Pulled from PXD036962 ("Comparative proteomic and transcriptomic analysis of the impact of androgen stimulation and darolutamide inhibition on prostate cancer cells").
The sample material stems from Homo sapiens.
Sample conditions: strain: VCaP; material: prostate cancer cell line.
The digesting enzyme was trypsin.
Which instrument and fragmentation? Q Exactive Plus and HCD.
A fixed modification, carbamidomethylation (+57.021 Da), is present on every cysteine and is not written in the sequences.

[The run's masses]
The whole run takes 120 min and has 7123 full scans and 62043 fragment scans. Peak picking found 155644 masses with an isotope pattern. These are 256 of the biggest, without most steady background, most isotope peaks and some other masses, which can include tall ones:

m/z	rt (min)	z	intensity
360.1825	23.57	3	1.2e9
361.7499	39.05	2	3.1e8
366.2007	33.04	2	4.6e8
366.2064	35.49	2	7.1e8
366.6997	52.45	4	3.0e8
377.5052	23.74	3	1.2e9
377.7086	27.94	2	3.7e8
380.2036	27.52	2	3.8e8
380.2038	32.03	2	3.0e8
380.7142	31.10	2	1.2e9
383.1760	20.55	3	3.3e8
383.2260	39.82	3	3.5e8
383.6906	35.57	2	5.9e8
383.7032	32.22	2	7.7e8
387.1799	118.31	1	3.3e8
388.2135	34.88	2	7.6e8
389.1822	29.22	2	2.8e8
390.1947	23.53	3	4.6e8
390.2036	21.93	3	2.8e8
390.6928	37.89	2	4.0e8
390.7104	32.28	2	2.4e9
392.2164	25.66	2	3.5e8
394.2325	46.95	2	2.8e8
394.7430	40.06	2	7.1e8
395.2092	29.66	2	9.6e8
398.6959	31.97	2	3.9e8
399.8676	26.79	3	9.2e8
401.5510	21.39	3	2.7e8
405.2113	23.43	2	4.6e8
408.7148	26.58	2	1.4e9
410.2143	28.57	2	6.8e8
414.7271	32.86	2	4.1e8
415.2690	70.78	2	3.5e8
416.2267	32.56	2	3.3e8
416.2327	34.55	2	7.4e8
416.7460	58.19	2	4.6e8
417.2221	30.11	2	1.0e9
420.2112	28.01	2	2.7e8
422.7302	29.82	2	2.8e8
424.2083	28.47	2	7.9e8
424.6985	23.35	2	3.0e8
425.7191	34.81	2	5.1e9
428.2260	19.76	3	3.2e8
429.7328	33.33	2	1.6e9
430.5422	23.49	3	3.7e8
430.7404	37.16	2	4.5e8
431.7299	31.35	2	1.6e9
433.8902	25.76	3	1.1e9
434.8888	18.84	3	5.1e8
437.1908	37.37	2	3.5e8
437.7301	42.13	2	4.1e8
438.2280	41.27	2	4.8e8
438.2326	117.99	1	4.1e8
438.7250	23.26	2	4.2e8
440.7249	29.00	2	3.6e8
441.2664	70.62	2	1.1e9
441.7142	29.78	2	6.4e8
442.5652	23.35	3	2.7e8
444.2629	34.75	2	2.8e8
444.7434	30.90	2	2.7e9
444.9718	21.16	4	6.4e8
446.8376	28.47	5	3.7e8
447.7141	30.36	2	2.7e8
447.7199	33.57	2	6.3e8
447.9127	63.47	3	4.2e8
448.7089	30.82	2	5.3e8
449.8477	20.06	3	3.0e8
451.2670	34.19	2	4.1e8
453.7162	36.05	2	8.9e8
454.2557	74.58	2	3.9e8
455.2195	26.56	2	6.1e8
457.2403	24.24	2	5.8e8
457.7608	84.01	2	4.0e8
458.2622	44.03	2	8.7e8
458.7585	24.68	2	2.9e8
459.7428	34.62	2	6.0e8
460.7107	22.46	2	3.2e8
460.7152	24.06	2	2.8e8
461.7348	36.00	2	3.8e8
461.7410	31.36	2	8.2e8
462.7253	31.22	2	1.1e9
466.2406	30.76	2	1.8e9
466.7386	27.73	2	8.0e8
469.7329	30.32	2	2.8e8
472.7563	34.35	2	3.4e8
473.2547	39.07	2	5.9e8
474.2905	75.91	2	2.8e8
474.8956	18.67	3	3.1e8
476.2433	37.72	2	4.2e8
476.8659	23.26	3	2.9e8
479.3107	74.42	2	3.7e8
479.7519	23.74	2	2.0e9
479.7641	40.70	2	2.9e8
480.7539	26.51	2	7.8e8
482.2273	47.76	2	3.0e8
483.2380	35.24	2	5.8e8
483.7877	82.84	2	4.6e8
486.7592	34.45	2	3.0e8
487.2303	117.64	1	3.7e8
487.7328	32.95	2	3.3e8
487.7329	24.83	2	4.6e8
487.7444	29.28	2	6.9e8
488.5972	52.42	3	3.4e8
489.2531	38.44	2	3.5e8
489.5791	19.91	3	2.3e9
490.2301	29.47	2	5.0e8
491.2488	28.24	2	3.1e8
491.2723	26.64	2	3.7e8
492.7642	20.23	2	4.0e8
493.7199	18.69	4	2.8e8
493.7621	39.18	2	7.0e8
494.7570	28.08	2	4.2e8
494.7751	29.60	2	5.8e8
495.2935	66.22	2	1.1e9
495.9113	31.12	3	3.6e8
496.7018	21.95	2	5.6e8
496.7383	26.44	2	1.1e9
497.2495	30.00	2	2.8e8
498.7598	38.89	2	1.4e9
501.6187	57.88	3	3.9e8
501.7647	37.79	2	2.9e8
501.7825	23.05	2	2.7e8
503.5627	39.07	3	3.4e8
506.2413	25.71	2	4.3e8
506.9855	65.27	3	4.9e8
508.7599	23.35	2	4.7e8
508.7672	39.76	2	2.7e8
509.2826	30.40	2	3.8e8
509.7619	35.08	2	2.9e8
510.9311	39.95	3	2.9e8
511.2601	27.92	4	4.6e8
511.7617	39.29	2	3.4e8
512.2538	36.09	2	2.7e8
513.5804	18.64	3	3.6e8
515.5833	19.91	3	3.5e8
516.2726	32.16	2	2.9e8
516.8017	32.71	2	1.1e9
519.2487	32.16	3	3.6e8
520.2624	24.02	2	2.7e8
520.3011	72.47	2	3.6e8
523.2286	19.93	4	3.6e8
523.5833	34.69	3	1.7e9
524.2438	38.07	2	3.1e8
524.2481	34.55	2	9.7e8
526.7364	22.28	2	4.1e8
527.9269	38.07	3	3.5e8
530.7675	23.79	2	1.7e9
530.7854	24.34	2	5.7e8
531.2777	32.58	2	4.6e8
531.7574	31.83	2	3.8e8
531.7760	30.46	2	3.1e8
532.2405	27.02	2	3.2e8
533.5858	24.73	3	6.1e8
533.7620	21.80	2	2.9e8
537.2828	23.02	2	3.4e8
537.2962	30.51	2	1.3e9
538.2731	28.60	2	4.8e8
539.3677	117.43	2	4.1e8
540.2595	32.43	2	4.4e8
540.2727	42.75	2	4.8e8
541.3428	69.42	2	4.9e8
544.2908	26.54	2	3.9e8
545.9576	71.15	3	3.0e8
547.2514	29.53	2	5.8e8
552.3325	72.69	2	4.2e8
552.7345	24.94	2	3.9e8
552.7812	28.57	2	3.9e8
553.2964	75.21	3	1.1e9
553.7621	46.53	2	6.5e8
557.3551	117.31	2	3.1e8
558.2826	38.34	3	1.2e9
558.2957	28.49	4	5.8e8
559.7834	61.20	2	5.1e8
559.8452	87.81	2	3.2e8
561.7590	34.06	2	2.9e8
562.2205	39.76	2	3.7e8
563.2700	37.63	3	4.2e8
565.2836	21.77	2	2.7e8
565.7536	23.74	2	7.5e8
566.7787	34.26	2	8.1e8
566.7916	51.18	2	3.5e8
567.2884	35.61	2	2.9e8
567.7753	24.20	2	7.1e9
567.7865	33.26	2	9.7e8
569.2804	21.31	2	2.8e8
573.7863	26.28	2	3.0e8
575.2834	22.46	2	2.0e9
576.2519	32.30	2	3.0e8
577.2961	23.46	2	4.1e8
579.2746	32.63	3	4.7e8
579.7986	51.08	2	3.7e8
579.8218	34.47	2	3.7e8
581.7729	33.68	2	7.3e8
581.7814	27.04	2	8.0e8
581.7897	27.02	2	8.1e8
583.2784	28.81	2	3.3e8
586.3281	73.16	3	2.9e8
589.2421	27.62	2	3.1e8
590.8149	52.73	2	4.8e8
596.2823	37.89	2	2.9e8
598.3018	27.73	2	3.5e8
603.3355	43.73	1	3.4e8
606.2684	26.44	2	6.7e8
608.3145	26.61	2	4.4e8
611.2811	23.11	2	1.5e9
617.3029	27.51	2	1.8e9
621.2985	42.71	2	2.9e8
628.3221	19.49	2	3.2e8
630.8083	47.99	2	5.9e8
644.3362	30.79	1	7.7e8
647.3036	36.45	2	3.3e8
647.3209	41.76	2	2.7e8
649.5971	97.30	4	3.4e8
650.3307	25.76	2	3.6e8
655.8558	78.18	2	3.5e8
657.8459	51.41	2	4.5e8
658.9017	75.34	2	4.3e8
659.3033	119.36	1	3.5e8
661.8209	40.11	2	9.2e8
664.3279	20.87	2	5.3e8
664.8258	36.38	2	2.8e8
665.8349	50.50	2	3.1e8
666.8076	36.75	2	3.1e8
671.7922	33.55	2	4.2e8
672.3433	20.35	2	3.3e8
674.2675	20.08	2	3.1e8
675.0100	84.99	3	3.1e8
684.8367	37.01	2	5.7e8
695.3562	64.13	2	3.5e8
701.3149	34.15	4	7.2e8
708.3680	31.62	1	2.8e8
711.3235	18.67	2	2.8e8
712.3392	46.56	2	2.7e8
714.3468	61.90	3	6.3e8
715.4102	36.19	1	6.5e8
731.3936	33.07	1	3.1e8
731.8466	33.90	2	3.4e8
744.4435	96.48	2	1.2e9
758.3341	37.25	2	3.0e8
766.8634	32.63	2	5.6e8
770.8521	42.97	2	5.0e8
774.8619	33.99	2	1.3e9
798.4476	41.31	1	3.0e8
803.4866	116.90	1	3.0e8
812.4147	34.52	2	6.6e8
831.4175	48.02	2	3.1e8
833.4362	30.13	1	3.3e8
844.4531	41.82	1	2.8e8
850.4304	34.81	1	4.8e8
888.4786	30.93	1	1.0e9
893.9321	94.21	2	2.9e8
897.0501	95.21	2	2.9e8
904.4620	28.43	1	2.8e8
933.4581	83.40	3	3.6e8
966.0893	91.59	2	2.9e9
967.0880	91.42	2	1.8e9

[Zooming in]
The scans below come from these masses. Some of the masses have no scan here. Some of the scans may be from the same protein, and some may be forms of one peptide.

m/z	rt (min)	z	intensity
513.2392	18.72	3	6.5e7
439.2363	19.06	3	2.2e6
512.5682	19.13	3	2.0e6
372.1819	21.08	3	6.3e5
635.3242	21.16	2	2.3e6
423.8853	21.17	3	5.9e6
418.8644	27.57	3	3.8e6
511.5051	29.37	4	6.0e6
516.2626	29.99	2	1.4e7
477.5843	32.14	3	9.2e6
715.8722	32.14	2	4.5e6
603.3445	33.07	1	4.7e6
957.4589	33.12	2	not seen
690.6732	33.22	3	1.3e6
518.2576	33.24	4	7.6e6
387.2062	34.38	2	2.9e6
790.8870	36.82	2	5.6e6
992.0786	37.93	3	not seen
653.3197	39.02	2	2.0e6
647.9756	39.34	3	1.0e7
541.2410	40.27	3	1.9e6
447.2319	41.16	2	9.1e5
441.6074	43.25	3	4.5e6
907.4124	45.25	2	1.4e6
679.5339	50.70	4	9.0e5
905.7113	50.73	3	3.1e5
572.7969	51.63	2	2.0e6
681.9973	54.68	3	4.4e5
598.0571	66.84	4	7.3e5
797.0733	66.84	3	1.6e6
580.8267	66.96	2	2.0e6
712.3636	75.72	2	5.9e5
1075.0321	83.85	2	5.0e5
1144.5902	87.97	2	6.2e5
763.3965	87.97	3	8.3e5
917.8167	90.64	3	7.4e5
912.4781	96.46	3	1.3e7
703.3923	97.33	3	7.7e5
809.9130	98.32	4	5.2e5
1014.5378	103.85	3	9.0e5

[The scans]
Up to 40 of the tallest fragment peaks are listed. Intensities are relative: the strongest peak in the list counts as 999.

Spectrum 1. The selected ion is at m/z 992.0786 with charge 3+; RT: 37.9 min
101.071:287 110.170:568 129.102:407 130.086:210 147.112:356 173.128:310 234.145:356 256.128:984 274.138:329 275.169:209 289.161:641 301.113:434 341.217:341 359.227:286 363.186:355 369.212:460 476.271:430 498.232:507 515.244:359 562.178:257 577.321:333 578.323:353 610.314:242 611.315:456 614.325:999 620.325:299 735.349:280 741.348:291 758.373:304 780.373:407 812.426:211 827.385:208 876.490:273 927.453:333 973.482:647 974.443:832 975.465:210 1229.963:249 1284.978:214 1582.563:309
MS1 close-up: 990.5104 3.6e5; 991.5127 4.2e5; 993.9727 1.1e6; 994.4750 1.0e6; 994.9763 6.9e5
Peptide: VSSIQDSQESTDIDDEEDEDDKESEK as its M+2 isotope
Conf.: fairly high
Annotation: y(1) +K = 147.112, y(3) +SE = 363.186, y(5) +KE = 620.325, y(6) +D = 735.349, y(13) = 1582.563, b(3) +VSS = 274.138, b(9) = 974.443, y(1)-H2O = 129.102, y(1)-NH3 = 130.086, y(22)-NH3++ = 1284.978, b(3)-H2O = 256.128, b(4)-H2O = 369.212, b(8)-H2O = 827.385, imm(Q) = 101.071

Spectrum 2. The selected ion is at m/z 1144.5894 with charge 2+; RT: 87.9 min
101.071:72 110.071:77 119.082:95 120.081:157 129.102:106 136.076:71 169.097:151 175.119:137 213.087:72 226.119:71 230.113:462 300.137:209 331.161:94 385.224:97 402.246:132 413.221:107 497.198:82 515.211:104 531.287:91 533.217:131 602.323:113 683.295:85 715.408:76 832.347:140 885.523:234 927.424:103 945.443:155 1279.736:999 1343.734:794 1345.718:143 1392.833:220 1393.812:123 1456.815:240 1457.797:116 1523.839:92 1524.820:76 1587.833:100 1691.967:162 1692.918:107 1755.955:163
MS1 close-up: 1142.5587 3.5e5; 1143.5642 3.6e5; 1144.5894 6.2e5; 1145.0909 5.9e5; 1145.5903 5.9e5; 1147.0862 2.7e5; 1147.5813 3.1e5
Peptide: TQTSDPAMLPTM(+15.99)IGLLAEAGVR
Conf.: high
Annotation: y(1) +R = 175.119, y(4) +AGV = 402.246, y(5) +E = 531.287, y(6) +A = 602.323, y(7) +L = 715.408, y(9) +GL = 885.523, y(13) = 1343.734, y(14) +L = 1456.815, y(15) +M = 1587.833, y(17) +PA = 1755.955, b(2) +TQ = 230.113, b(3) +T = 331.161, b(5) +SD = 533.217, b(8) +PAM = 832.347, b(9) +L = 945.443, y(4)-NH3 = 385.224, y(13)-CH4SO = 1279.736, b(2)-NH3 = 213.087, b(5)-H2O = 515.211, b(7)-H2O = 683.295, b(9)-H2O = 927.424, PA internal = 169.097, PAM internal = 300.137, PAML internal = 413.221, imm(Q) = 101.071

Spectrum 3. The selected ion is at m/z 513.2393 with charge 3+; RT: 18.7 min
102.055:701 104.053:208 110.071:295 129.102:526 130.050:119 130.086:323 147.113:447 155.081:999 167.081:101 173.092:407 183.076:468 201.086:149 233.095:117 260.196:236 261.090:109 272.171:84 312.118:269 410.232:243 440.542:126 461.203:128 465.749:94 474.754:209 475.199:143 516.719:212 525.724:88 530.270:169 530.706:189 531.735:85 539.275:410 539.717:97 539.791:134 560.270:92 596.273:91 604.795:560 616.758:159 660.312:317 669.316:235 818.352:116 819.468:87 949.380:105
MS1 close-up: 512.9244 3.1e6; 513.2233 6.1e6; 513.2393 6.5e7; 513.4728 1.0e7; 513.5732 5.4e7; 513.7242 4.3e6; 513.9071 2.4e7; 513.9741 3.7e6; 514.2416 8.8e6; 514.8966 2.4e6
Peptide: EAEMEEHREHIK
Conf.: high
Annotation: y(1) +K = 147.113, y(2) +I = 260.196, y(6)++ = 410.232, y(7)++ +E = 474.754, y(8)++ +E = 539.275, y(9)++ +M = 604.795, y(10)++ +E = 669.316, b(2) +EA = 201.086, y(1)-H2O = 129.102, y(1)-NH3 = 130.086, y(7)-H2O++ = 465.749, y(8)-H2O++ = 530.270, y(10)-H2O++ = 660.312, b(2)-H2O = 183.076, b(3)-H2O = 312.118, a(1) = 102.055, a(2) = 173.092, EM-CO internal = 233.095, EM internal = 261.090, HREH internal = 560.270, imm(M) = 104.053, imm(H) = 110.071

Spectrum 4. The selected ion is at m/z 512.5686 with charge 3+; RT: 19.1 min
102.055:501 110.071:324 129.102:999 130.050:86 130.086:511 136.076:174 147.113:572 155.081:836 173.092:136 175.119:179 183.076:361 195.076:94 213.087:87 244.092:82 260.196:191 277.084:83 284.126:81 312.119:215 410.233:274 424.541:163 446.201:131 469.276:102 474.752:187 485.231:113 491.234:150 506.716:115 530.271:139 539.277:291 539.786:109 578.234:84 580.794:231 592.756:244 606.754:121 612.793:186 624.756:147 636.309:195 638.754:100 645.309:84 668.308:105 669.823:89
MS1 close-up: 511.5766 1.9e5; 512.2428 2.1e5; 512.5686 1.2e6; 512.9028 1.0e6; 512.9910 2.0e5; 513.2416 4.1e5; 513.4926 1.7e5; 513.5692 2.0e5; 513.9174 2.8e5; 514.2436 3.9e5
Against scan 3, this peptide measures about 2.01 Da lighter. Shared peaks include scan 3's y(1), y(2), y(6)++, y(7)++ and y(8)++. Shifted by that mass, divided by the ion's charge: scan 3's y(10)++ to 668.308.
Peptide: EAE(-18.01)M(+15.99)EEHREHIK
Conf.: fairly high
Annotation: y(1) +K = 147.113, y(2) +I = 260.196, y(6)++ = 410.233, y(7)++ +E = 474.752, y(8)++ +E = 539.277, y(9)++ +M(+15.99) = 612.793, y(10)++ +E(-18.01) = 668.308, b(3) +EAE(-18.01) = 312.119, b(10)++ = 638.754, y(1)-H2O = 129.102, y(1)-NH3 = 130.086, y(8)-H2O++ = 530.271, y(9)-CH4SO++ = 580.794, y(10)-CH4SO++ = 636.309, b(2)-H2O = 183.076, a(1) = 102.055, a(2) = 173.092, a(3) = 284.126, precursor-CH4SO+++ = 491.234, M(+15.99)E internal = 277.084, imm(H) = 110.071

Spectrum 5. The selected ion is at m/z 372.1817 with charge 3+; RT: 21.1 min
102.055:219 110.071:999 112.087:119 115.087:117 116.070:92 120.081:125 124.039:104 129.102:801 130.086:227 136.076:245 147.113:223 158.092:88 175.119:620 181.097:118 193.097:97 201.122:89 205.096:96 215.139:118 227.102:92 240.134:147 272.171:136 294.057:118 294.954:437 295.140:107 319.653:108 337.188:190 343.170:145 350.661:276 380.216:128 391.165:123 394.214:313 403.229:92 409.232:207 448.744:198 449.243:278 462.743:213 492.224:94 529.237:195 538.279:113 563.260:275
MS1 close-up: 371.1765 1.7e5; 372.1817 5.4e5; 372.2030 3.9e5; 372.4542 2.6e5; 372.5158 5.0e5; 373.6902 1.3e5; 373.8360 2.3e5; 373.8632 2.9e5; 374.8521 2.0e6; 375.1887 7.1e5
Peptide: LETAHCVER
Conf.: high
Annotation: y(1) +R = 175.119, y(3) +VE = 403.229, y(4) +C = 563.260, y(5)++ +H = 350.661, y(1)-NH3 = 158.092, y(8)-H2O++ = 492.224, a(2) = 215.139, imm(E) = 102.055, imm(H) = 110.071, imm(R-NH3) = 112.087

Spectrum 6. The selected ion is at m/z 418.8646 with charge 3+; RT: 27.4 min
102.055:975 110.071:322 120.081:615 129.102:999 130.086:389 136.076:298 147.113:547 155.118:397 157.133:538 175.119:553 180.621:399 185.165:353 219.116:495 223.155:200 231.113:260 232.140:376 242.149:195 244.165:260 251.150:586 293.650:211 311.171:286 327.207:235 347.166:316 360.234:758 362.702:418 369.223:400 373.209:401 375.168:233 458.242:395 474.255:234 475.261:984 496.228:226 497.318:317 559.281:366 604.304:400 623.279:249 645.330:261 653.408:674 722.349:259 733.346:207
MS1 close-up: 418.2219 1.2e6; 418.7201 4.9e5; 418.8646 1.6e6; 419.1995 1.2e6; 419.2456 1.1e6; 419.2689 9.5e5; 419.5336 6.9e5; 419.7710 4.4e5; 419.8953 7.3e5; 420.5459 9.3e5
Peptide: M(+15.99)VQFEEN(+0.98)GRK
Conf.: high
Annotation: y(1) +K = 147.113, y(3) +GR = 360.234, y(3)++ = 180.621, y(4) +N(+0.98) = 475.261, y(5) +E = 604.304, y(6) +E = 733.346, b(3) +M(+15.99)VQ = 375.168, y(1)-H2O = 129.102, y(1)-NH3 = 130.086, y(5)-H2O++ = 293.650, y(8)-NH3++ = 496.228, b(3)-CH4SO = 311.171, b(4)-CH4SO = 458.242, a(2) = 219.116, imm(E) = 102.055, imm(F) = 120.081

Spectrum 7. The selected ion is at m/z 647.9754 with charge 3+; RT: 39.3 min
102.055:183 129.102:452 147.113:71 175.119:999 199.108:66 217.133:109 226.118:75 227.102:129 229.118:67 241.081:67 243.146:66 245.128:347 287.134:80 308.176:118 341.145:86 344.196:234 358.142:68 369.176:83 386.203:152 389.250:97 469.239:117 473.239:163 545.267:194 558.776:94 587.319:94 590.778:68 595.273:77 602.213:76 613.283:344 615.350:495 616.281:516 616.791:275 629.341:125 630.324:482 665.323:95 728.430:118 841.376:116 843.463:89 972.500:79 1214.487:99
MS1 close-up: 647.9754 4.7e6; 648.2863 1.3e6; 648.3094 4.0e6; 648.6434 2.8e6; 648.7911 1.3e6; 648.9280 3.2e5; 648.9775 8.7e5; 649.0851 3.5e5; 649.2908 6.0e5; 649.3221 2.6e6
Peptide: (+27.99)-ETKPEPMEEDLPENKK
Conf.: fairly high
Annotation: y(1) +K = 147.113, y(3) +NK = 389.250, y(5) +PE = 615.350, y(5)++ = 308.176, y(6) +L = 728.430, y(7) +D = 843.463, y(8) +E = 972.500, y(10)++ +ME = 616.791, y(11)++ +P = 665.323, b(5) = 613.283, b(7) +PM = 841.376, b(10) +EED = 1214.487, y(1)-H2O = 129.102, b(2)-H2O = 241.081, b(3)-H2O = 369.176, b(5)-H2O = 595.273, PEN internal = 341.145, EPM internal = 358.142, PENK internal = 469.239, PMEED internal = 602.213, imm(E) = 102.055

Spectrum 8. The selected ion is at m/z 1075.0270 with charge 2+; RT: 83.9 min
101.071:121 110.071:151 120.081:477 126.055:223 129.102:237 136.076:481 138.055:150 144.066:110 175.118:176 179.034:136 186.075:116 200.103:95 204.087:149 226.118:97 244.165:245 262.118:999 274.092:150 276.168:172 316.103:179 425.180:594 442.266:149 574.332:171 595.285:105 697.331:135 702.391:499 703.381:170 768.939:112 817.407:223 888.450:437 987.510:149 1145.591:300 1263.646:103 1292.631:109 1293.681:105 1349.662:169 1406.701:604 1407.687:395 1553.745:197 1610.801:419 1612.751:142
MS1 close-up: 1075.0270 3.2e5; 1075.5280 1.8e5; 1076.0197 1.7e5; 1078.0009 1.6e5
Peptide: FNYLGFGGFASVADQGQITR as its M+1 isotope
Conf.: high
Annotation: y(1) +R = 175.118, y(2) +T = 276.168, y(5) +GQI = 574.332, y(6) +Q = 702.391, y(7) +D = 817.407, y(8) +A = 888.450, y(9) +V = 987.510, y(11) +AS = 1145.591, y(13) +GF = 1349.662, y(14) +G = 1406.701, y(15) +F = 1553.745, y(16) +G = 1610.801, b(2) +FN = 262.118, b(3) +Y = 425.180, b(5) +LG = 595.285, imm(Q) = 101.071, imm(F) = 120.081, imm(Y) = 136.076

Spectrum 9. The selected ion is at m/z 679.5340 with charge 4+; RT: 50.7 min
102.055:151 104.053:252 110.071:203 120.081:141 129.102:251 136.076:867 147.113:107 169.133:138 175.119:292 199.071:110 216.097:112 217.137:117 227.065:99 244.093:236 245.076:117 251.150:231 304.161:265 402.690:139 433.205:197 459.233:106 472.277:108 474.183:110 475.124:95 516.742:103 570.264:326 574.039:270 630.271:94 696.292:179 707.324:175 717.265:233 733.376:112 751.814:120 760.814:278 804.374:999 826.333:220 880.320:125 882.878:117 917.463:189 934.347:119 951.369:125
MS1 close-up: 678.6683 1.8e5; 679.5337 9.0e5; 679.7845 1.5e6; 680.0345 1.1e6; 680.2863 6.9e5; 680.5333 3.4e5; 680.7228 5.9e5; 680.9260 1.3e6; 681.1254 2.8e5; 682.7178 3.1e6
Peptide: NETEDQYALMEDEDDLPHHEER
Conf.: high
Annotation: y(1) +R = 175.119, y(2) +E = 304.161, y(3) +E = 433.205, y(4) +H = 570.264, y(5) +H = 707.324, y(6) +P = 804.374, y(6)++ = 402.690, y(7) +L = 917.463, y(7)++ = 459.233, y(8)++ +D = 516.742, y(11)++ +DED = 696.292, y(12)++ +E = 760.814, y(13)++ +M = 826.333, y(14)++ +L = 882.878, b(2) +NE = 244.093, b(4) +TE = 474.183, b(6) +DQ = 717.265, b(7) +Y = 880.320, b(8) +A = 951.369, y(10)-NH3++ = 630.271, y(12)-H2O++ = 751.814, b(2)-NH3 = 227.065, b(8)-NH3 = 934.347, a(2) = 216.097, ED internal = 245.076, imm(E) = 102.055, imm(M) = 104.053, imm(H) = 110.071, imm(Y) = 136.076

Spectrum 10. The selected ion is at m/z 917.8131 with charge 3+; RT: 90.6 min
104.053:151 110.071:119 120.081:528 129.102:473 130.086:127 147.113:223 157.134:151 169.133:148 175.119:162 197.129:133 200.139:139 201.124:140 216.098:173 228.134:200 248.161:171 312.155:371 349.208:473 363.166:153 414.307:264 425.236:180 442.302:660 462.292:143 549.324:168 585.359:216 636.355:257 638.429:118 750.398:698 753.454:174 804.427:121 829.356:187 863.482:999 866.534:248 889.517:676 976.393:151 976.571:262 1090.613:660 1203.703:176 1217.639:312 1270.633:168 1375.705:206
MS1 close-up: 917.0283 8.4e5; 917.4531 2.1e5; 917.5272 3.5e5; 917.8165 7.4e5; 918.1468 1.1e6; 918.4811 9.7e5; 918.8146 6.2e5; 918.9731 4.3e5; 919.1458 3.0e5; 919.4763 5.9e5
Peptide: KISIPVDISDSDMM(+15.99)LNIINSSITTK
Conf.: low
Other possibilities: KISIPVDISDSDM(+15.99)MLNIINSSITTK (low)
Annotation (top candidate): y(1) +K = 147.113, y(2) +T = 248.161, y(3) +T = 349.208, y(4) +I = 462.292, y(5) +S = 549.324, y(6) +S = 636.355, y(7) +N = 750.398, y(8) +I = 863.482, y(9) +I = 976.571, y(10) +N = 1090.613, y(11) +L = 1203.703, b(4) = 442.302, b(6) +PV = 638.429, b(7) +D = 753.454, b(8) +I = 866.534, y(1)-H2O = 129.102, y(1)-NH3 = 130.086, a(4) = 414.307, PV-CO internal = 169.133, PV internal = 197.129, LN-CO internal = 200.139, IS internal = 201.124, LN internal = 228.134, PVD internal = 312.155, imm(M) = 104.053

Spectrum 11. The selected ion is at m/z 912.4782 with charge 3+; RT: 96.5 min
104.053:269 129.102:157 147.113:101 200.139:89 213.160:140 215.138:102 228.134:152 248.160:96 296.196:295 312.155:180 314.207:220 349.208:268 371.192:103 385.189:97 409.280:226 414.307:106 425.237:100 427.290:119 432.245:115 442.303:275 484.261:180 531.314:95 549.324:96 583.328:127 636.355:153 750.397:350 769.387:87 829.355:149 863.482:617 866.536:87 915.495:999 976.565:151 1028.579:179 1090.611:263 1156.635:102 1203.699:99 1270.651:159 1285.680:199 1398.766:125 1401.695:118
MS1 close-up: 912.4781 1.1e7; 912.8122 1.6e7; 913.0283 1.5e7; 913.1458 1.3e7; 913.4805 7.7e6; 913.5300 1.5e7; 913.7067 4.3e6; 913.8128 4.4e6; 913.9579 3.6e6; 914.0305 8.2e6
Peptide: KISIPVDISDSDMMLNIINSSITTK
Conf.: high
Annotation: y(1) +K = 147.113, y(2) +T = 248.160, y(3) +T = 349.208, y(5) +SI = 549.324, y(6) +S = 636.355, y(7) +N = 750.397, y(8) +I = 863.482, y(8)++ = 432.245, y(9) +I = 976.565, y(10) +N = 1090.611, y(11) +L = 1203.699, b(4) = 442.303, b(8) = 866.536, b(12) = 1270.651, b(13) +M = 1401.695, y(1)-H2O = 129.102, y(5)-H2O = 531.314, a(4) = 414.307, LN-CO internal = 200.139, IT internal = 215.138, LN internal = 228.134, PVD internal = 312.155, IPVD internal = 425.237, imm(M) = 104.053
Likely interfering peptide: VLTILEQIPGMVVVADK (2+, m/z 913.03): b(2) = 213.160, b(3) = 314.207, b(4) = 427.290, y(9) = 915.495, y(10) = 1028.579, y(11) = 1156.635, y(12) = 1285.680, y(13) = 1398.766

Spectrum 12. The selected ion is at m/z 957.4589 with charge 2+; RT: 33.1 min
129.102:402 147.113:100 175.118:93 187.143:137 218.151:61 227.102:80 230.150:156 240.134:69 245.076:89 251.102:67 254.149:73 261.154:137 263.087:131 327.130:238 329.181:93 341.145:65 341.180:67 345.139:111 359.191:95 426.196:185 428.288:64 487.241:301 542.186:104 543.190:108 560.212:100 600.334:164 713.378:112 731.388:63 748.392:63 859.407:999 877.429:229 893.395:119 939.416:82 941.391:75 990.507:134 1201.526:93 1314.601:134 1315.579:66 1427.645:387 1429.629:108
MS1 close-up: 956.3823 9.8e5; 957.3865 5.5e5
Peptide: KETKPEPMEEDLPENK
Conf.: fairly high
Annotation: y(1) +K = 147.113, y(2) +N = 261.154, y(5) +LPE = 600.334, y(10) = 1201.526, b(3) +KET = 359.191, b(6) +KPE = 713.378, b(11) = 1314.601, b(12) +L = 1427.645, y(1)-H2O = 129.102, b(2)-H2O = 240.134, b(3)-H2O = 341.180, a(2) = 230.150, PEN internal = 341.145

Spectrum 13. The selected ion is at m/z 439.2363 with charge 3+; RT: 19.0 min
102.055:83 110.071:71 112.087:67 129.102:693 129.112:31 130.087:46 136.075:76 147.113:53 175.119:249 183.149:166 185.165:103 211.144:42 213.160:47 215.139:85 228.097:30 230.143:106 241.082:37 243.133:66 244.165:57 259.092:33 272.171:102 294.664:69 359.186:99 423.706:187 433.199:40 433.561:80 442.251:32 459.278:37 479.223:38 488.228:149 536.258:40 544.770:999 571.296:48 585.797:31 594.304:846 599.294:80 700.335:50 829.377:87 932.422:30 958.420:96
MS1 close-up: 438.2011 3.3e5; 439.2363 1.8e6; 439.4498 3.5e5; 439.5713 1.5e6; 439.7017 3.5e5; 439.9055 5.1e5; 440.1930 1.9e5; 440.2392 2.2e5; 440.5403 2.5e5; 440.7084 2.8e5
Peptide: KVLEEEEQRR
Conf.: high
Annotation: y(1) +R = 175.119, y(3) +QR = 459.278, y(3)++ = 230.143, y(4)++ +E = 294.664, y(5)++ +E = 359.186, y(6)++ +E = 423.706, y(7)++ +E = 488.228, y(8)++ +L = 544.770, y(9)++ +V = 594.304, b(9)++ = 571.296, y(3)-NH3 = 442.251, y(5)-NH3 = 700.335, y(6)-NH3 = 829.377, y(7)-NH3 = 958.420, y(7)-H2O++ = 479.223, y(8)-NH3++ = 536.258, y(9)-NH3++ = 585.797, b(2)-NH3 = 211.144, precursor-NH3+++ = 433.561, VL-CO internal = 185.165, VL internal = 213.160, LE-CO internal = 215.139, EE-H2O internal = 241.082, LE internal = 243.133, EE internal = 259.092, imm(E) = 102.055, imm(R-NH3) = 112.087

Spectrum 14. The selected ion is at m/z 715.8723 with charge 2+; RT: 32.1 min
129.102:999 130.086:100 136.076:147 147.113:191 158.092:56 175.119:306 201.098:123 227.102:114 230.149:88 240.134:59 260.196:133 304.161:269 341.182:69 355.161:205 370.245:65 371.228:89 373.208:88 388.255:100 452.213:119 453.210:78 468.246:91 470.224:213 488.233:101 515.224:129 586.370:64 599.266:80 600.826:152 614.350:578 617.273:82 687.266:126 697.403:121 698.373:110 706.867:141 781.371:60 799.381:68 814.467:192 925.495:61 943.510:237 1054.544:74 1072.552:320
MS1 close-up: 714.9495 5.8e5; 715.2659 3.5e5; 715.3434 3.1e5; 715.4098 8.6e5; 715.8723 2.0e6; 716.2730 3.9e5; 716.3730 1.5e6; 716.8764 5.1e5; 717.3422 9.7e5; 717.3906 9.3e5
Peptide: ETKEEVTPEQLK
Conf.: high
Annotation: y(1) +K = 147.113, y(2) +L = 260.196, y(3) +Q = 388.255, y(5) +PE = 614.350, y(7) +VT = 814.467, y(8) +E = 943.510, y(9) +E = 1072.552, y(10)++ +K = 600.826, b(4) = 488.233, b(5) +E = 617.273, y(1)-H2O = 129.102, y(1)-NH3 = 130.086, y(3)-H2O = 370.245, y(3)-NH3 = 371.228, y(6)-NH3 = 698.373, y(8)-H2O = 925.495, y(9)-H2O = 1054.544, b(3)-H2O = 341.182, b(4)-H2O = 470.224, b(5)-H2O = 599.266, b(7)-H2O = 799.381, precursor-H2O++ = 706.867, PE internal = 227.102, TK internal = 230.149, PEQ internal = 355.161, PEQL internal = 468.246

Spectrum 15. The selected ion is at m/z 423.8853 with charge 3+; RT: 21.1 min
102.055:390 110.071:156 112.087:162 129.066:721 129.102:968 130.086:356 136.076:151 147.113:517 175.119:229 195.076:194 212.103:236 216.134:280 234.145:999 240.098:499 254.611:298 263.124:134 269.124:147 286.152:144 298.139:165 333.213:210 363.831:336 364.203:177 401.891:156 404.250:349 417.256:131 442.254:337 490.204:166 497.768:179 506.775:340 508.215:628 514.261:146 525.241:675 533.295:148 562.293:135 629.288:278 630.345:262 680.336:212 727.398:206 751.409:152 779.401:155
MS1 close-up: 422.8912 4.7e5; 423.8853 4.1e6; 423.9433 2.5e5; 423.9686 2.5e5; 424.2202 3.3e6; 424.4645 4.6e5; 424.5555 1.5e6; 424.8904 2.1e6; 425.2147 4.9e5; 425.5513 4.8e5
Peptide: EQERPPEAVSK
Conf.: high
Annotation: y(1) +K = 147.113, y(2) +S = 234.145, y(3) +V = 333.213, y(4) +A = 404.250, y(5) +E = 533.295, y(6) +P = 630.345, y(7) +P = 727.398, y(7)++ = 364.203, y(8)++ +R = 442.254, y(9)++ +E = 506.775, y(1)-H2O = 129.102, y(1)-NH3 = 130.086, y(2)-H2O = 216.134, y(9)-H2O++ = 497.768, y(10)-NH3++ = 562.293, b(2)-H2O = 240.098, b(4)-H2O = 525.241, b(4)-H2O++ = 263.124, a(1) = 102.055, ER internal = 286.152, PEA internal = 298.139, imm(R-NH3) = 112.087

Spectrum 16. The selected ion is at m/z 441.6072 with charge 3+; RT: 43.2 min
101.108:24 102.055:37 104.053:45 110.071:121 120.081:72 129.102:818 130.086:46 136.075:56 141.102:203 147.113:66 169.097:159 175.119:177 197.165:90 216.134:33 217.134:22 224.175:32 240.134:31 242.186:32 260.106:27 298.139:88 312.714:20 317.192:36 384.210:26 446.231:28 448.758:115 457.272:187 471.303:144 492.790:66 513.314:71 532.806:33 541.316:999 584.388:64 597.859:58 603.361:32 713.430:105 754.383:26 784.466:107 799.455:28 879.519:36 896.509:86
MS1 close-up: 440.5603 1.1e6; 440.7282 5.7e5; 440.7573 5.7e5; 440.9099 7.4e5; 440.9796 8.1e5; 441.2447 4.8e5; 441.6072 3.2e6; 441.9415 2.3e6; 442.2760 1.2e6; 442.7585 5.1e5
Peptide: KIPAPFRPQIR
Conf.: high
Annotation: y(1) +R = 175.119, y(4) +PQI = 513.314, y(7)++ +PFR = 457.272, y(8)++ +A = 492.790, y(9)++ +P = 541.316, y(10)++ +I = 597.859, b(2) +KI = 242.186, y(6)-NH3 = 799.455, y(7)-NH3 = 896.509, y(7)-NH3++ = 448.758, y(9)-NH3++ = 532.806, b(2)-H2O = 224.175, a(1) = 101.108, PA-CO internal = 141.102, PA internal = 169.097, imm(F) = 120.081

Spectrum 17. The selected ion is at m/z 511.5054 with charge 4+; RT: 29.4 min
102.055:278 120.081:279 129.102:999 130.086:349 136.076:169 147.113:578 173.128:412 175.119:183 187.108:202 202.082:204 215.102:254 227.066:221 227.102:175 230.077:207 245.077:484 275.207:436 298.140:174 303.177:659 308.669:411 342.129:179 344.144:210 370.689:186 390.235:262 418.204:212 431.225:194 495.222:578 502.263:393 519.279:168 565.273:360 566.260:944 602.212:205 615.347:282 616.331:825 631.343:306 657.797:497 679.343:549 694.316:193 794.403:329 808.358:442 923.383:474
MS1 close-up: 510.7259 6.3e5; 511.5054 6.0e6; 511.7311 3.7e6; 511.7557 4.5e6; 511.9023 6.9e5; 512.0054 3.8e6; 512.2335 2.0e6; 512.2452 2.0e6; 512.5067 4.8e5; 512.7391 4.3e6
Peptide: KETKPEPMEEDLPEN(+0.98)KK
Conf.: fairly high
Annotation: y(1) +K = 147.113, y(2) +K = 275.207, y(3) +N(+0.98) = 390.235, y(4) +E = 519.279, y(5) +P = 616.331, y(5)++ = 308.669, b(11)++ = 657.797, y(1)-H2O = 129.102, y(1)-NH3 = 130.086, y(3)-NH3++ = 187.108, PEN(+0.98) internal = 342.129, PMEED internal = 602.212, imm(E) = 102.055

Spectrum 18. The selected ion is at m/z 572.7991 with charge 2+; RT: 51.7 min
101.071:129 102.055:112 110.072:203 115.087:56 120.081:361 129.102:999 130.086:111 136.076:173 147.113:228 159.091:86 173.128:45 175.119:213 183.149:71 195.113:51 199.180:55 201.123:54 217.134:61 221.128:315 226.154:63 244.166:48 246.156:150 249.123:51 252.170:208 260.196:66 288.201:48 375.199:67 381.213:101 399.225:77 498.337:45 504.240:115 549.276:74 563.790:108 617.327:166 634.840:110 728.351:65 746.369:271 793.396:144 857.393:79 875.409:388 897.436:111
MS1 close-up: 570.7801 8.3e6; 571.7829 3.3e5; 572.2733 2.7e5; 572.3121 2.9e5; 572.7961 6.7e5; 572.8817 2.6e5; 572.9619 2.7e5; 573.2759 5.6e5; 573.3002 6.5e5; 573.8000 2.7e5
Peptide: (+27.99)-LKEELEEAR
Conf.: fairly high
Annotation: y(1) +R = 175.119, y(2) +A = 246.156, y(3) +E = 375.199, y(4) +E = 504.240, y(5) +L = 617.327, y(6) +E = 746.369, y(7) +E = 875.409, b(3) +(+27.99)-LKE = 399.225, y(6)-H2O = 728.351, y(7)-H2O = 857.393, b(2)-H2O = 252.170, b(3)-H2O = 381.213, precursor-H2O++ = 563.790, imm(E) = 102.055

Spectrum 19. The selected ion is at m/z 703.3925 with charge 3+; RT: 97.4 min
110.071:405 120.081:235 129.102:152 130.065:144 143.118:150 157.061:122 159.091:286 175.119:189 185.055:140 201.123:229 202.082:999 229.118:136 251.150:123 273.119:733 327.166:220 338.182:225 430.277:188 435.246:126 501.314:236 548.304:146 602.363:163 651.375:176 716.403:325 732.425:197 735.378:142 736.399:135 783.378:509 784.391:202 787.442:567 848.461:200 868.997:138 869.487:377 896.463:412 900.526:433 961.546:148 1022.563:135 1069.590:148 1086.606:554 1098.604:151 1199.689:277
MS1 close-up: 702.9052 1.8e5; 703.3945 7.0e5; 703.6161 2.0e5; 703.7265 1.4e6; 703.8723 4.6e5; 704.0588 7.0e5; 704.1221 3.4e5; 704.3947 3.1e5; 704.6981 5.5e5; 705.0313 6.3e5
Peptide: SNAVSLLSHLWLANTAAALR
Conf.: high
Annotation: y(1) +R = 175.119, y(4) +AAL = 430.277, y(5) +A = 501.314, y(6) +T = 602.363, y(7) +N = 716.403, y(8) +A = 787.442, y(9) +L = 900.526, y(10) +W = 1086.606, y(11) +L = 1199.689, y(16)++ = 868.997, b(2) +SN = 202.082, b(3) +A = 273.119, b(10) = 1022.563, b(2)-NH3 = 185.055, SL internal = 201.123, HL internal = 251.150, LSH internal = 338.182, imm(H) = 110.071, imm(W) = 159.091

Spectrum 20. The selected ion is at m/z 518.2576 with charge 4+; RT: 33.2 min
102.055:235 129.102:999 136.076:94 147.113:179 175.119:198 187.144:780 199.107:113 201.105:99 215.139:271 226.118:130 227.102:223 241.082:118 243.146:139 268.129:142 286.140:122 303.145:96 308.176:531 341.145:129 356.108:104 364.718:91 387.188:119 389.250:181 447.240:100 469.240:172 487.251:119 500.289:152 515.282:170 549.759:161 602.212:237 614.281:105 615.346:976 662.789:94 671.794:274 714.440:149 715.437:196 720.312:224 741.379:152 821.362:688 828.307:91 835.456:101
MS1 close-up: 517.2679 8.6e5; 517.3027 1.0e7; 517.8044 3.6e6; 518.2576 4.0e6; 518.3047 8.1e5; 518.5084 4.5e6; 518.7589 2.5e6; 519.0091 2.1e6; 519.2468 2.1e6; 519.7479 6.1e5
Relative to scan 7, this peptide measures about 128.10 Da heavier. The peaks in common include that scan's y(1), y(3), y(5) and y(5)++. Shifted by that mass: that scan's b(5) to 741.379 (b(6) here).
Peptide: (+27.99)-KETKPEPMEEDLPENKK
Conf.: fairly high
Annotation: y(1) +K = 147.113, y(3) +NK = 389.250, y(5) +PE = 615.346, y(5)++ = 308.176, y(6)++ +L = 364.718, b(2) +(+27.99)-KE = 286.140, b(3) +T = 387.188, b(4) +K = 515.282, b(6) +PE = 741.379, b(9)++ +PME = 549.759, b(10)++ +E = 614.281, b(11)++ +D = 671.794, b(2)-H2O = 268.129, b(11)-H2O++ = 662.789, a(1) = 129.102, PE-CO internal = 199.107, PE internal = 227.102, NK internal = 243.146, PEN internal = 341.145, PENK internal = 469.240, PMEED internal = 602.212, imm(E) = 102.055

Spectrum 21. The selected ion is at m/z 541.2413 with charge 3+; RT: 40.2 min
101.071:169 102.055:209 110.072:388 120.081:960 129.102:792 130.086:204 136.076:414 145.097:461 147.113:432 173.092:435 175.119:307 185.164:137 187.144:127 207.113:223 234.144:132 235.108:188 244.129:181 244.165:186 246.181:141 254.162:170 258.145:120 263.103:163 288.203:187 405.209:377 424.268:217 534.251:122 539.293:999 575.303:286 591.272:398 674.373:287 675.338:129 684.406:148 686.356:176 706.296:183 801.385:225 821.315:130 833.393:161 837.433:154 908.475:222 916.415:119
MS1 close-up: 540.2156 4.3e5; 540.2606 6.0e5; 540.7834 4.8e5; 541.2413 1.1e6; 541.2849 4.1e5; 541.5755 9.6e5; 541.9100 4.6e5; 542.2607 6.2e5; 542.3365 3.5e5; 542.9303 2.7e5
Peptide: RPGLDFDDDGEGNSK
Conf.: high
Annotation: y(1) +K = 147.113, y(2) +S = 234.144, y(4) +GN = 405.209, y(5) +E = 534.251, y(6) +G = 591.272, y(7) +D = 706.296, y(8) +D = 821.315, b(2) +RP = 254.162, b(4) +GL = 424.268, b(5) +D = 539.293, b(6) +F = 686.356, b(7) +D = 801.385, b(8) +D = 916.415, y(1)-H2O = 129.102, y(1)-NH3 = 130.086, DF-CO internal = 235.108, DF internal = 263.103, imm(E) = 102.055, imm(F) = 120.081

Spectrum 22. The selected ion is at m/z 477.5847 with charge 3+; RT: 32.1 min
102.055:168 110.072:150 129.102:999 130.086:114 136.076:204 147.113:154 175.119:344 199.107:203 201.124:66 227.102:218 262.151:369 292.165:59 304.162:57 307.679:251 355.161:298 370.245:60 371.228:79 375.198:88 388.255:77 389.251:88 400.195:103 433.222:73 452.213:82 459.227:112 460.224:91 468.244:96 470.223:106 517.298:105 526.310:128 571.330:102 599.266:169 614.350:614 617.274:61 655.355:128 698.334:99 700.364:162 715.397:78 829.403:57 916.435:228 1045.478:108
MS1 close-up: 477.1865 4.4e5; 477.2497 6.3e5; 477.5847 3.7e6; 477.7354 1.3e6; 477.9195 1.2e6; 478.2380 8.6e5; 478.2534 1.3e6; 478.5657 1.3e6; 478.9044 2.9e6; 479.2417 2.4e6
The same neutral mass as scan 14, at another charge and at about the same time. Recurring here: that scan's b(5), y(1), y(3) and y(5).
Peptide: ETKEEVTPEQLK
Conf.: high
Annotation: y(1) +K = 147.113, y(3) +QL = 388.255, y(4) +E = 517.298, y(5) +P = 614.350, y(5)++ = 307.679, y(6) +T = 715.397, b(5) = 617.274, y(1)-H2O = 129.102, y(1)-NH3 = 130.086, y(3)-H2O = 370.245, y(3)-NH3 = 371.228, b(4)-H2O = 470.223, b(5)-H2O = 599.266, b(6)-H2O = 698.334, b(7)-H2O++ = 400.195, a(1) = 102.055, PEQ internal = 355.161, PEQL internal = 468.244

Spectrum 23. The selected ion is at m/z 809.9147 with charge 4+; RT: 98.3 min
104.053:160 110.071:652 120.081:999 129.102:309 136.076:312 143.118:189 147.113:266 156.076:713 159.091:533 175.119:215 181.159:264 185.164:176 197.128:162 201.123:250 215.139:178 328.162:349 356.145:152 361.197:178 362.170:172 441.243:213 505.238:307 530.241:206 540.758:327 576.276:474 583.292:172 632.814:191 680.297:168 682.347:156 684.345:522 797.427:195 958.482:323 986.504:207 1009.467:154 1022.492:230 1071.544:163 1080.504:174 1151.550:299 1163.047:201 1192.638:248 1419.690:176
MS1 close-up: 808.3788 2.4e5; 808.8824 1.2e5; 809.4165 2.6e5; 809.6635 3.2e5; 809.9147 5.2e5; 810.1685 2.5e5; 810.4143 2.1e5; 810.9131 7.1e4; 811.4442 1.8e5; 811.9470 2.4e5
Peptide: unassigned

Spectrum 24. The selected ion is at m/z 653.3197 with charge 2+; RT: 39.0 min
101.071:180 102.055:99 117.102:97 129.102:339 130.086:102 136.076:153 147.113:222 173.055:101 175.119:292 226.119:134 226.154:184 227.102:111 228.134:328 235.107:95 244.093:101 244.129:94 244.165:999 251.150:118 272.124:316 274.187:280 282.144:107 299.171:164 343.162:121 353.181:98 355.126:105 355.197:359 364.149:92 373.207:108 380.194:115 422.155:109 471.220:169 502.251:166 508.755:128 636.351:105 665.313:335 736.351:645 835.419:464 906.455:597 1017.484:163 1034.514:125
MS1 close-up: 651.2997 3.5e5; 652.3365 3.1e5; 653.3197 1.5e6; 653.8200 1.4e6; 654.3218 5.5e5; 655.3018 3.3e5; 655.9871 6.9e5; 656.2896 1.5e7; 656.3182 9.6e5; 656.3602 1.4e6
Peptide: GDVQAVAYEEPK
Conf.: high
Annotation: y(1) +K = 147.113, y(2) +P = 244.165, y(3) +E = 373.207, y(4) +E = 502.251, y(5) +Y = 665.313, y(6) +A = 736.351, y(7) +V = 835.419, y(8) +A = 906.455, y(9) +Q = 1034.514, b(2) +GD = 173.055, b(3) +V = 272.124, b(5) +QA = 471.220, y(1)-H2O = 129.102, y(1)-NH3 = 130.086, y(2)-H2O = 226.154, y(3)-H2O = 355.197, y(9)-NH3 = 1017.484, y(9)-H2O++ = 508.755, a(3) = 244.129, EP internal = 227.102, VQ internal = 228.134, AY internal = 235.107, VQA internal = 299.171, DVQ internal = 343.162, AYE internal = 364.149, YEE internal = 422.155, imm(Q) = 101.071, imm(E) = 102.055, imm(Y) = 136.076

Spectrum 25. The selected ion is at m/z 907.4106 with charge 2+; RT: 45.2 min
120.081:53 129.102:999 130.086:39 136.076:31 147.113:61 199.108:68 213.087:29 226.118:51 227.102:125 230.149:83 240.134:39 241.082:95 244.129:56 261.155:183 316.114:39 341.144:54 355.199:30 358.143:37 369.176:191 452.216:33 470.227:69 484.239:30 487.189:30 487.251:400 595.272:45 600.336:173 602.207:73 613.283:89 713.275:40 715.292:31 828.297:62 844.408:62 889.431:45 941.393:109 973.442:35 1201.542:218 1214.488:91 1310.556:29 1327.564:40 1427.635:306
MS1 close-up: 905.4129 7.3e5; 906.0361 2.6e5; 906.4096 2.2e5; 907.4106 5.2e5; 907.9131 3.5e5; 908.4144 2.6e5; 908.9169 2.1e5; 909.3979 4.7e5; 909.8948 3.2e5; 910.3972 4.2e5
Compared with scan 7, this peptide measures about 128.10 Da lighter. Shared peaks include scan 7's b(5), b(10) and y(1). Moved by the same mass: scan 7's y(3) to 261.155 (y(2) here), y(5) to 487.251 (y(4) here), y(6) to 600.336 (y(5) here), y(8) to 844.408 (y(7) here).
Peptide: (+27.99)-ETKPEPMEEDLPENK
Conf.: medium
Other possibilities: ET(+27.99)KPEPMEEDLPENK (very low)
Annotation (top candidate): y(1) +K = 147.113, y(2) +N = 261.155, y(4) +PE = 487.251, y(5) +L = 600.336, y(7) +ED = 844.408, y(8) +E = 973.442, y(10) +PM = 1201.542, y(12) +PE = 1427.635, b(4) = 484.239, b(5) +E = 613.283, b(10) = 1214.488, b(11) +L = 1327.564, y(1)-H2O = 129.102, y(1)-NH3 = 130.086, y(2)-NH3 = 244.129, y(4)-NH3 = 470.227, b(2)-H2O = 241.082, b(3)-H2O = 369.176, b(5)-H2O = 595.272, b(11)-NH3 = 1310.556, PE-CO internal = 199.108, PE internal = 227.102, TK internal = 230.149, PEN internal = 341.144, KPE internal = 355.199, EPM internal = 358.143, EPME internal = 487.189, PMEEDL internal = 715.292

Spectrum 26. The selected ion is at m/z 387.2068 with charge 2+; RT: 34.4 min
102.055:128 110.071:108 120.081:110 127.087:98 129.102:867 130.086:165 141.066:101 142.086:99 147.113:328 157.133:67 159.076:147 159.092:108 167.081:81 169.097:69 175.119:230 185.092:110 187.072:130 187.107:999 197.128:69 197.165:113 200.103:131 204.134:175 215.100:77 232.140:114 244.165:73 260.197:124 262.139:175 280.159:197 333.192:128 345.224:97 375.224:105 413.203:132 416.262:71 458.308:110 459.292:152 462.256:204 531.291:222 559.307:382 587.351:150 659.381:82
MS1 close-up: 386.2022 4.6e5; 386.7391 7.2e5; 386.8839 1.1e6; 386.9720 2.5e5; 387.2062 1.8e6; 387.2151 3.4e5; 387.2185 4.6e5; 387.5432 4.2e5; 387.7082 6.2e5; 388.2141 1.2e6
Peptide: DVPSLDK
Conf.: high
Annotation: y(1) +K = 147.113, y(2) +D = 262.139, y(3) +L = 375.224, y(4) +S = 462.256, y(5) +P = 559.307, y(5)++ = 280.159, b(2) +DV = 215.100, y(1)-H2O = 129.102, y(1)-NH3 = 130.086, a(2) = 187.107, PSLD internal = 413.203

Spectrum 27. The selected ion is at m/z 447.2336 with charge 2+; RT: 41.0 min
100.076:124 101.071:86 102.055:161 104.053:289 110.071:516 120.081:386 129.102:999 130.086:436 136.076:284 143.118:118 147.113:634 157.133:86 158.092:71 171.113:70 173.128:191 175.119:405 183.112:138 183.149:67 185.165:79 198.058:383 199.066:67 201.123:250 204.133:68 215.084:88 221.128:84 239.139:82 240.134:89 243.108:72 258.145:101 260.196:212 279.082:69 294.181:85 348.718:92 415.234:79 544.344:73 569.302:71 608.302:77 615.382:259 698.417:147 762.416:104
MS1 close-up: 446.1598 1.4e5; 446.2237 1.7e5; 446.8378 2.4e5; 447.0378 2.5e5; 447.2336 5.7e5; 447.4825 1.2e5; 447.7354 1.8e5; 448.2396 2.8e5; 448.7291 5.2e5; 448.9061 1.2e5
Peptide: MM(+15.99)ANGILK
Conf.: fairly high
Other possibilities: M(+15.99)MANGILK (very low)
Annotation (top candidate): y(1) +K = 147.113, y(2) +L = 260.196, y(5) +NGI = 544.344, y(6) +A = 615.382, y(7) +M(+15.99) = 762.416, b(2) +MM(+15.99) = 279.082, y(1)-H2O = 129.102, y(1)-NH3 = 130.086, y(7)-CH4SO = 698.417, b(2)-CH4SO = 215.084, precursor-CH4SO++ = 415.234, ANG internal = 243.108, imm(M) = 104.053

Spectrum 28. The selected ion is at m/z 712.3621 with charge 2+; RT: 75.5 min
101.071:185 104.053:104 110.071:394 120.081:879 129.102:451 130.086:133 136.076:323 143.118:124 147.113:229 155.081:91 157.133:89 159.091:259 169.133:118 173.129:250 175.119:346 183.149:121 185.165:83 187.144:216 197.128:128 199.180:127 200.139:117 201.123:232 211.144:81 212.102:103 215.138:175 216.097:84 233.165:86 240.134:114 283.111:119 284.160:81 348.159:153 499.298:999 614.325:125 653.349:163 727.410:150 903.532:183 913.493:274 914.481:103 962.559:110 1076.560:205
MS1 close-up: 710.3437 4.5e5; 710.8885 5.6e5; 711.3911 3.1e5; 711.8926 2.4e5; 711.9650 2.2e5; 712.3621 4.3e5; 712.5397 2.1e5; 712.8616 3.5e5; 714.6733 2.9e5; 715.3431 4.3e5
Peptide: SLM(+15.99)YWLDPNLR
Conf.: fairly high
Annotation: y(1) +R = 175.119, y(4) +PNL = 499.298, y(5) +D = 614.325, y(6) +L = 727.410, y(7) +W = 913.493, y(8) +Y = 1076.560, b(2) +SL = 201.123, b(3) +M(+15.99) = 348.159, b(3)-CH4SO = 284.160, a(2) = 173.129, PN internal = 212.102, imm(M) = 104.053, imm(Y) = 136.076, imm(W) = 159.091

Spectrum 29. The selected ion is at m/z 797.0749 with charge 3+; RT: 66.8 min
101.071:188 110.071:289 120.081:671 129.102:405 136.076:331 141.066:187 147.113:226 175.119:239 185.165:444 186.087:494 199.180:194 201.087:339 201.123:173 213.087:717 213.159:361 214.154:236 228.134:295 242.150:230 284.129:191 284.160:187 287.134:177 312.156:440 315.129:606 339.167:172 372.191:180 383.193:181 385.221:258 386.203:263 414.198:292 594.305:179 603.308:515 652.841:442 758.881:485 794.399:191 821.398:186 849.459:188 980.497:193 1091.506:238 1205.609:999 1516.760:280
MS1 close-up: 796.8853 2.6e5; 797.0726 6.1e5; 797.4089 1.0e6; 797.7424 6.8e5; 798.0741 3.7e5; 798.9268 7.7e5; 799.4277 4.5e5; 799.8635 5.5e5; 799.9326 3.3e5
Peptide: GGAEVQIFAPDVPQMHVIDHTK
Conf.: high
Annotation: y(1) +K = 147.113, y(3) +HT = 385.221, y(7) = 849.459, y(8) +M = 980.497, y(10) +PQ = 1205.609, y(10)++ = 603.308, y(11)++ +V = 652.841, y(13) +PD = 1516.760, y(13)++ = 758.881, y(14)++ +A = 794.399, b(3) +GGA = 186.087, b(4) +E = 315.129, b(5) +V = 414.198, y(1)-H2O = 129.102, y(10)-H2O++ = 594.305, a(4) = 287.134, a(5) = 386.203, VI-CO internal = 185.165, AE internal = 201.087, PD internal = 213.087, VI internal = 213.159, QI-CO internal = 214.154, VQ internal = 228.134, QI internal = 242.150, PDV internal = 312.156, APDV internal = 383.193, imm(Q) = 101.071, imm(H) = 110.071, imm(F) = 120.081

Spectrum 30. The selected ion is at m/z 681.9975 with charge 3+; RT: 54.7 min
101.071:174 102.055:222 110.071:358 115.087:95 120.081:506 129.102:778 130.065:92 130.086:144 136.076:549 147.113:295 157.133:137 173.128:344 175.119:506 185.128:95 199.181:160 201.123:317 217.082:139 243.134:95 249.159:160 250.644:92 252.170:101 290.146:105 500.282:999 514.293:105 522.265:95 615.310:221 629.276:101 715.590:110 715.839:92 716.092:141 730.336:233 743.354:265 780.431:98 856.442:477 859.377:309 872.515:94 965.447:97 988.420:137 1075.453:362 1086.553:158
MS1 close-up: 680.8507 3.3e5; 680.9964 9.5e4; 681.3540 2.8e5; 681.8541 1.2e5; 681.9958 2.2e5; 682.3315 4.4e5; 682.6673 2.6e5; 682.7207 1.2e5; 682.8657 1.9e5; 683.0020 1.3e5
Peptide: VKAEDEALLSEEDDPIDR
Conf.: high
Annotation: y(1) +R = 175.119, y(2) +D = 290.146, y(4) +PI = 500.282, y(4)++ = 250.644, y(5) +D = 615.310, y(6) +D = 730.336, y(7) +E = 859.377, y(8) +E = 988.420, y(9) +S = 1075.453, b(7) = 743.354, b(8) +L = 856.442, imm(E) = 102.055

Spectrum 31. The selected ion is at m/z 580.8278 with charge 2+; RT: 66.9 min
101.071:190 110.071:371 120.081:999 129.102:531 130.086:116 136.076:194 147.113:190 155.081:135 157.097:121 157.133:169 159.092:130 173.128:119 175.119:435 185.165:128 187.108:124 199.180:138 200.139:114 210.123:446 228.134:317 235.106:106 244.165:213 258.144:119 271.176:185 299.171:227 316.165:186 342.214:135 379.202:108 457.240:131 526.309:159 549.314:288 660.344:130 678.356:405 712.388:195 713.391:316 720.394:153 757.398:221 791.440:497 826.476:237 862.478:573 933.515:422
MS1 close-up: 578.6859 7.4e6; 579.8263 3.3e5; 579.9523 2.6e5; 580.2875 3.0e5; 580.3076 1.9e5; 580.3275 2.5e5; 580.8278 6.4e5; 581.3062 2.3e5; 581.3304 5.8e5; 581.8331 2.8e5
Peptide: (+27.99)-KAAALEFLNR
Conf.: medium
Other possibilities: K(+27.99)AAALEFLNR (very low)
Annotation (top candidate): y(1) +R = 175.119, y(4) +FLN = 549.314, y(5) +E = 678.356, y(6) +L = 791.440, y(7) +A = 862.478, y(8) +A = 933.515, b(1) +(+27.99)-K = 157.097, b(2) +A = 228.134, b(3) +A = 299.171, y(5)-H2O = 660.344, b(2)-H2O = 210.123, a(1) = 129.102, a(2) = 200.139, a(3) = 271.176, imm(F) = 120.081

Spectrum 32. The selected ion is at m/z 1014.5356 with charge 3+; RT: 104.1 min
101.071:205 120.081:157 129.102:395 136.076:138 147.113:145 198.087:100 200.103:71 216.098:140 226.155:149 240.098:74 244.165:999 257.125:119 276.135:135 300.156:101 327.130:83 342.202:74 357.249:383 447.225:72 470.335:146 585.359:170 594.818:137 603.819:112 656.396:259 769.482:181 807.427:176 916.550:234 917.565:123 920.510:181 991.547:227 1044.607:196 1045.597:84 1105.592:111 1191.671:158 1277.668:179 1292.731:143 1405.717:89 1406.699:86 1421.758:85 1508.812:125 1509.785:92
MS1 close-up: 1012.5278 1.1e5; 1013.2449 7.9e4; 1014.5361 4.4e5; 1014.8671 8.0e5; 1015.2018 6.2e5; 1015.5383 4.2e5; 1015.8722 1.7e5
Peptide: KVLTYSDLANTAQQSETFQFLADILPK
Conf.: high
Annotation: y(1) +K = 147.113, y(2) +P = 244.165, y(3) +L = 357.249, y(4) +I = 470.335, y(5) +D = 585.359, y(6) +A = 656.396, y(7) +L = 769.482, y(8) +F = 916.550, y(9) +Q = 1044.607, y(10) +F = 1191.671, y(11) +T = 1292.731, y(12) +E = 1421.758, y(13) +S = 1508.812, b(7) = 807.427, b(8) +L = 920.510, b(9) +A = 991.547, b(10) +N = 1105.592, b(11)++ +T = 603.819, b(12) +A = 1277.668, b(13) +Q = 1405.717, y(1)-H2O = 129.102, y(2)-H2O = 226.155, b(11)-H2O++ = 594.818, NT-H2O internal = 198.087, AQ internal = 200.103, NT internal = 216.098, QQ internal = 257.125, FQ internal = 276.135, DLA internal = 300.156, DIL internal = 342.202, FLAD internal = 447.225, imm(Q) = 101.071, imm(F) = 120.081, imm(Y) = 136.076

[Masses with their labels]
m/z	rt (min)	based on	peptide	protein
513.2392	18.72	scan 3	EAEMEEHREHIK	EIF4G1
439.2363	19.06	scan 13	KVLEEEEQRR	CALD1
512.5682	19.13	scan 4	EAE(-18.01)M(+15.99)EEHREHIK	EIF4G1
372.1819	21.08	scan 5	LETAHCVER	CEP104
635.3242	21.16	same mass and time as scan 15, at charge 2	EQERPPEAVSK	NSRP1
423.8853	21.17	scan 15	EQERPPEAVSK	NSRP1
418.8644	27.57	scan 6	M(+15.99)VQFEEN(+0.98)GRK	CCT3
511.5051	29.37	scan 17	KETKPEPMEEDLPEN(+0.98)KK	STIP1
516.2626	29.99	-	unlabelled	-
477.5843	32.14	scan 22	ETKEEVTPEQLK	UTP11
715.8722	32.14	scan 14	ETKEEVTPEQLK	UTP11
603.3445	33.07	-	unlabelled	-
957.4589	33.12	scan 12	KETKPEPMEEDLPENK	STIP1
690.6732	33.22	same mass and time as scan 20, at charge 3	(+27.99)-KETKPEPMEEDLPENKK	STIP1
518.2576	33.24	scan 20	(+27.99)-KETKPEPMEEDLPENKK	STIP1
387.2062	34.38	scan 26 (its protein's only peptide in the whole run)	DVPSLDK	GTF2H4 (rests on one peptide)
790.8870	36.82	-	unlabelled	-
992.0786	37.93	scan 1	VSSIQDSQESTDIDDEEDEDDKESEK as its M+2 isotope	MCTP2
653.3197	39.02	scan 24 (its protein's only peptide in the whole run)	GDVQAVAYEEPK	SMAD1 (rests on one peptide)
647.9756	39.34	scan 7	(+27.99)-ETKPEPMEEDLPENKK	STIP1
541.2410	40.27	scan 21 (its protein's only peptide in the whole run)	RPGLDFDDDGEGNSK	ARNT (rests on one peptide)
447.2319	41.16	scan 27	MM(+15.99)ANGILK (site uncertain)	AHCY
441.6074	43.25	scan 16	KIPAPFRPQIR	RPS6KA4
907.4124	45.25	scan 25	(+27.99)-ETKPEPMEEDLPENK (site uncertain)	STIP1
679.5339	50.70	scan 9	NETEDQYALMEDEDDLPHHEER	PIK3R2
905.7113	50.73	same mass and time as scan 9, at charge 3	NETEDQYALMEDEDDLPHHEER	PIK3R2
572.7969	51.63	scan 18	(+27.99)-LKEELEEAR	EIF4G1
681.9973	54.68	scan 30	VKAEDEALLSEEDDPIDR	NOTCH2
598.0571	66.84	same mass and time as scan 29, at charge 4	GGAEVQIFAPDVPQMHVIDHTK	GATD3
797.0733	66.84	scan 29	GGAEVQIFAPDVPQMHVIDHTK	GATD3
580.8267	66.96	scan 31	(+27.99)-KAAALEFLNR (uncertain)	STIP1, if the peptide is right
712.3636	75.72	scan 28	SLM(+15.99)YWLDPNLR	PTDSS1
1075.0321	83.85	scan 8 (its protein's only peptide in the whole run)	FNYLGFGGFASVADQGQITR as its M+1 isotope	DSEL (rests on one peptide)
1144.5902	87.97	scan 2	TQTSDPAMLPTM(+15.99)IGLLAEAGVR	PHGDH
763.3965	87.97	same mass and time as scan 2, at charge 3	TQTSDPAMLPTM(+15.99)IGLLAEAGVR	PHGDH
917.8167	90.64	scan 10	KISIPVDISDSDMM(+15.99)LNIINSSITTK (site uncertain)	CCT3
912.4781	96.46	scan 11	KISIPVDISDSDMMLNIINSSITTK	CCT3
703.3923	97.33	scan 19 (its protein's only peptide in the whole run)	SNAVSLLSHLWLANTAAALR	DSEL (rests on one peptide)
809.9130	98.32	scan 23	unlabelled	-
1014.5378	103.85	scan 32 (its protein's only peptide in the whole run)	KVLTYSDLANTAQQSETFQFLADILPK	CHRAC1 (rests on one peptide)

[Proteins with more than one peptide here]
- Scans 3, 4 and 18: 2 peptides of Eukaryotic translation initiation factor 4 gamma 1 (EIF4G1, Q04637). These scans cover residues 880-888 and 1008-1019 of its 1599 residues.
- Scans 6, 10 and 11: 2 peptides of T-complex protein 1 subunit gamma (CCT3, P49368). These scans cover residues 139-163 and 182-191 of its 545 residues.
- Scans 7, 12, 17, 20 and 25: 4 peptides of Stress-induced-phosphoprotein 1 (STIP1, P31948). These scans cover residues 207-223 of its 543 residues. Scan 31 may belong here too.
- Scans 8 and 19: 2 peptides of Dermatan-sulfate epimerase-like protein (DSEL, Q8IZU8). These scans cover residues 728-747 and 1093-1112 of its 1212 residues.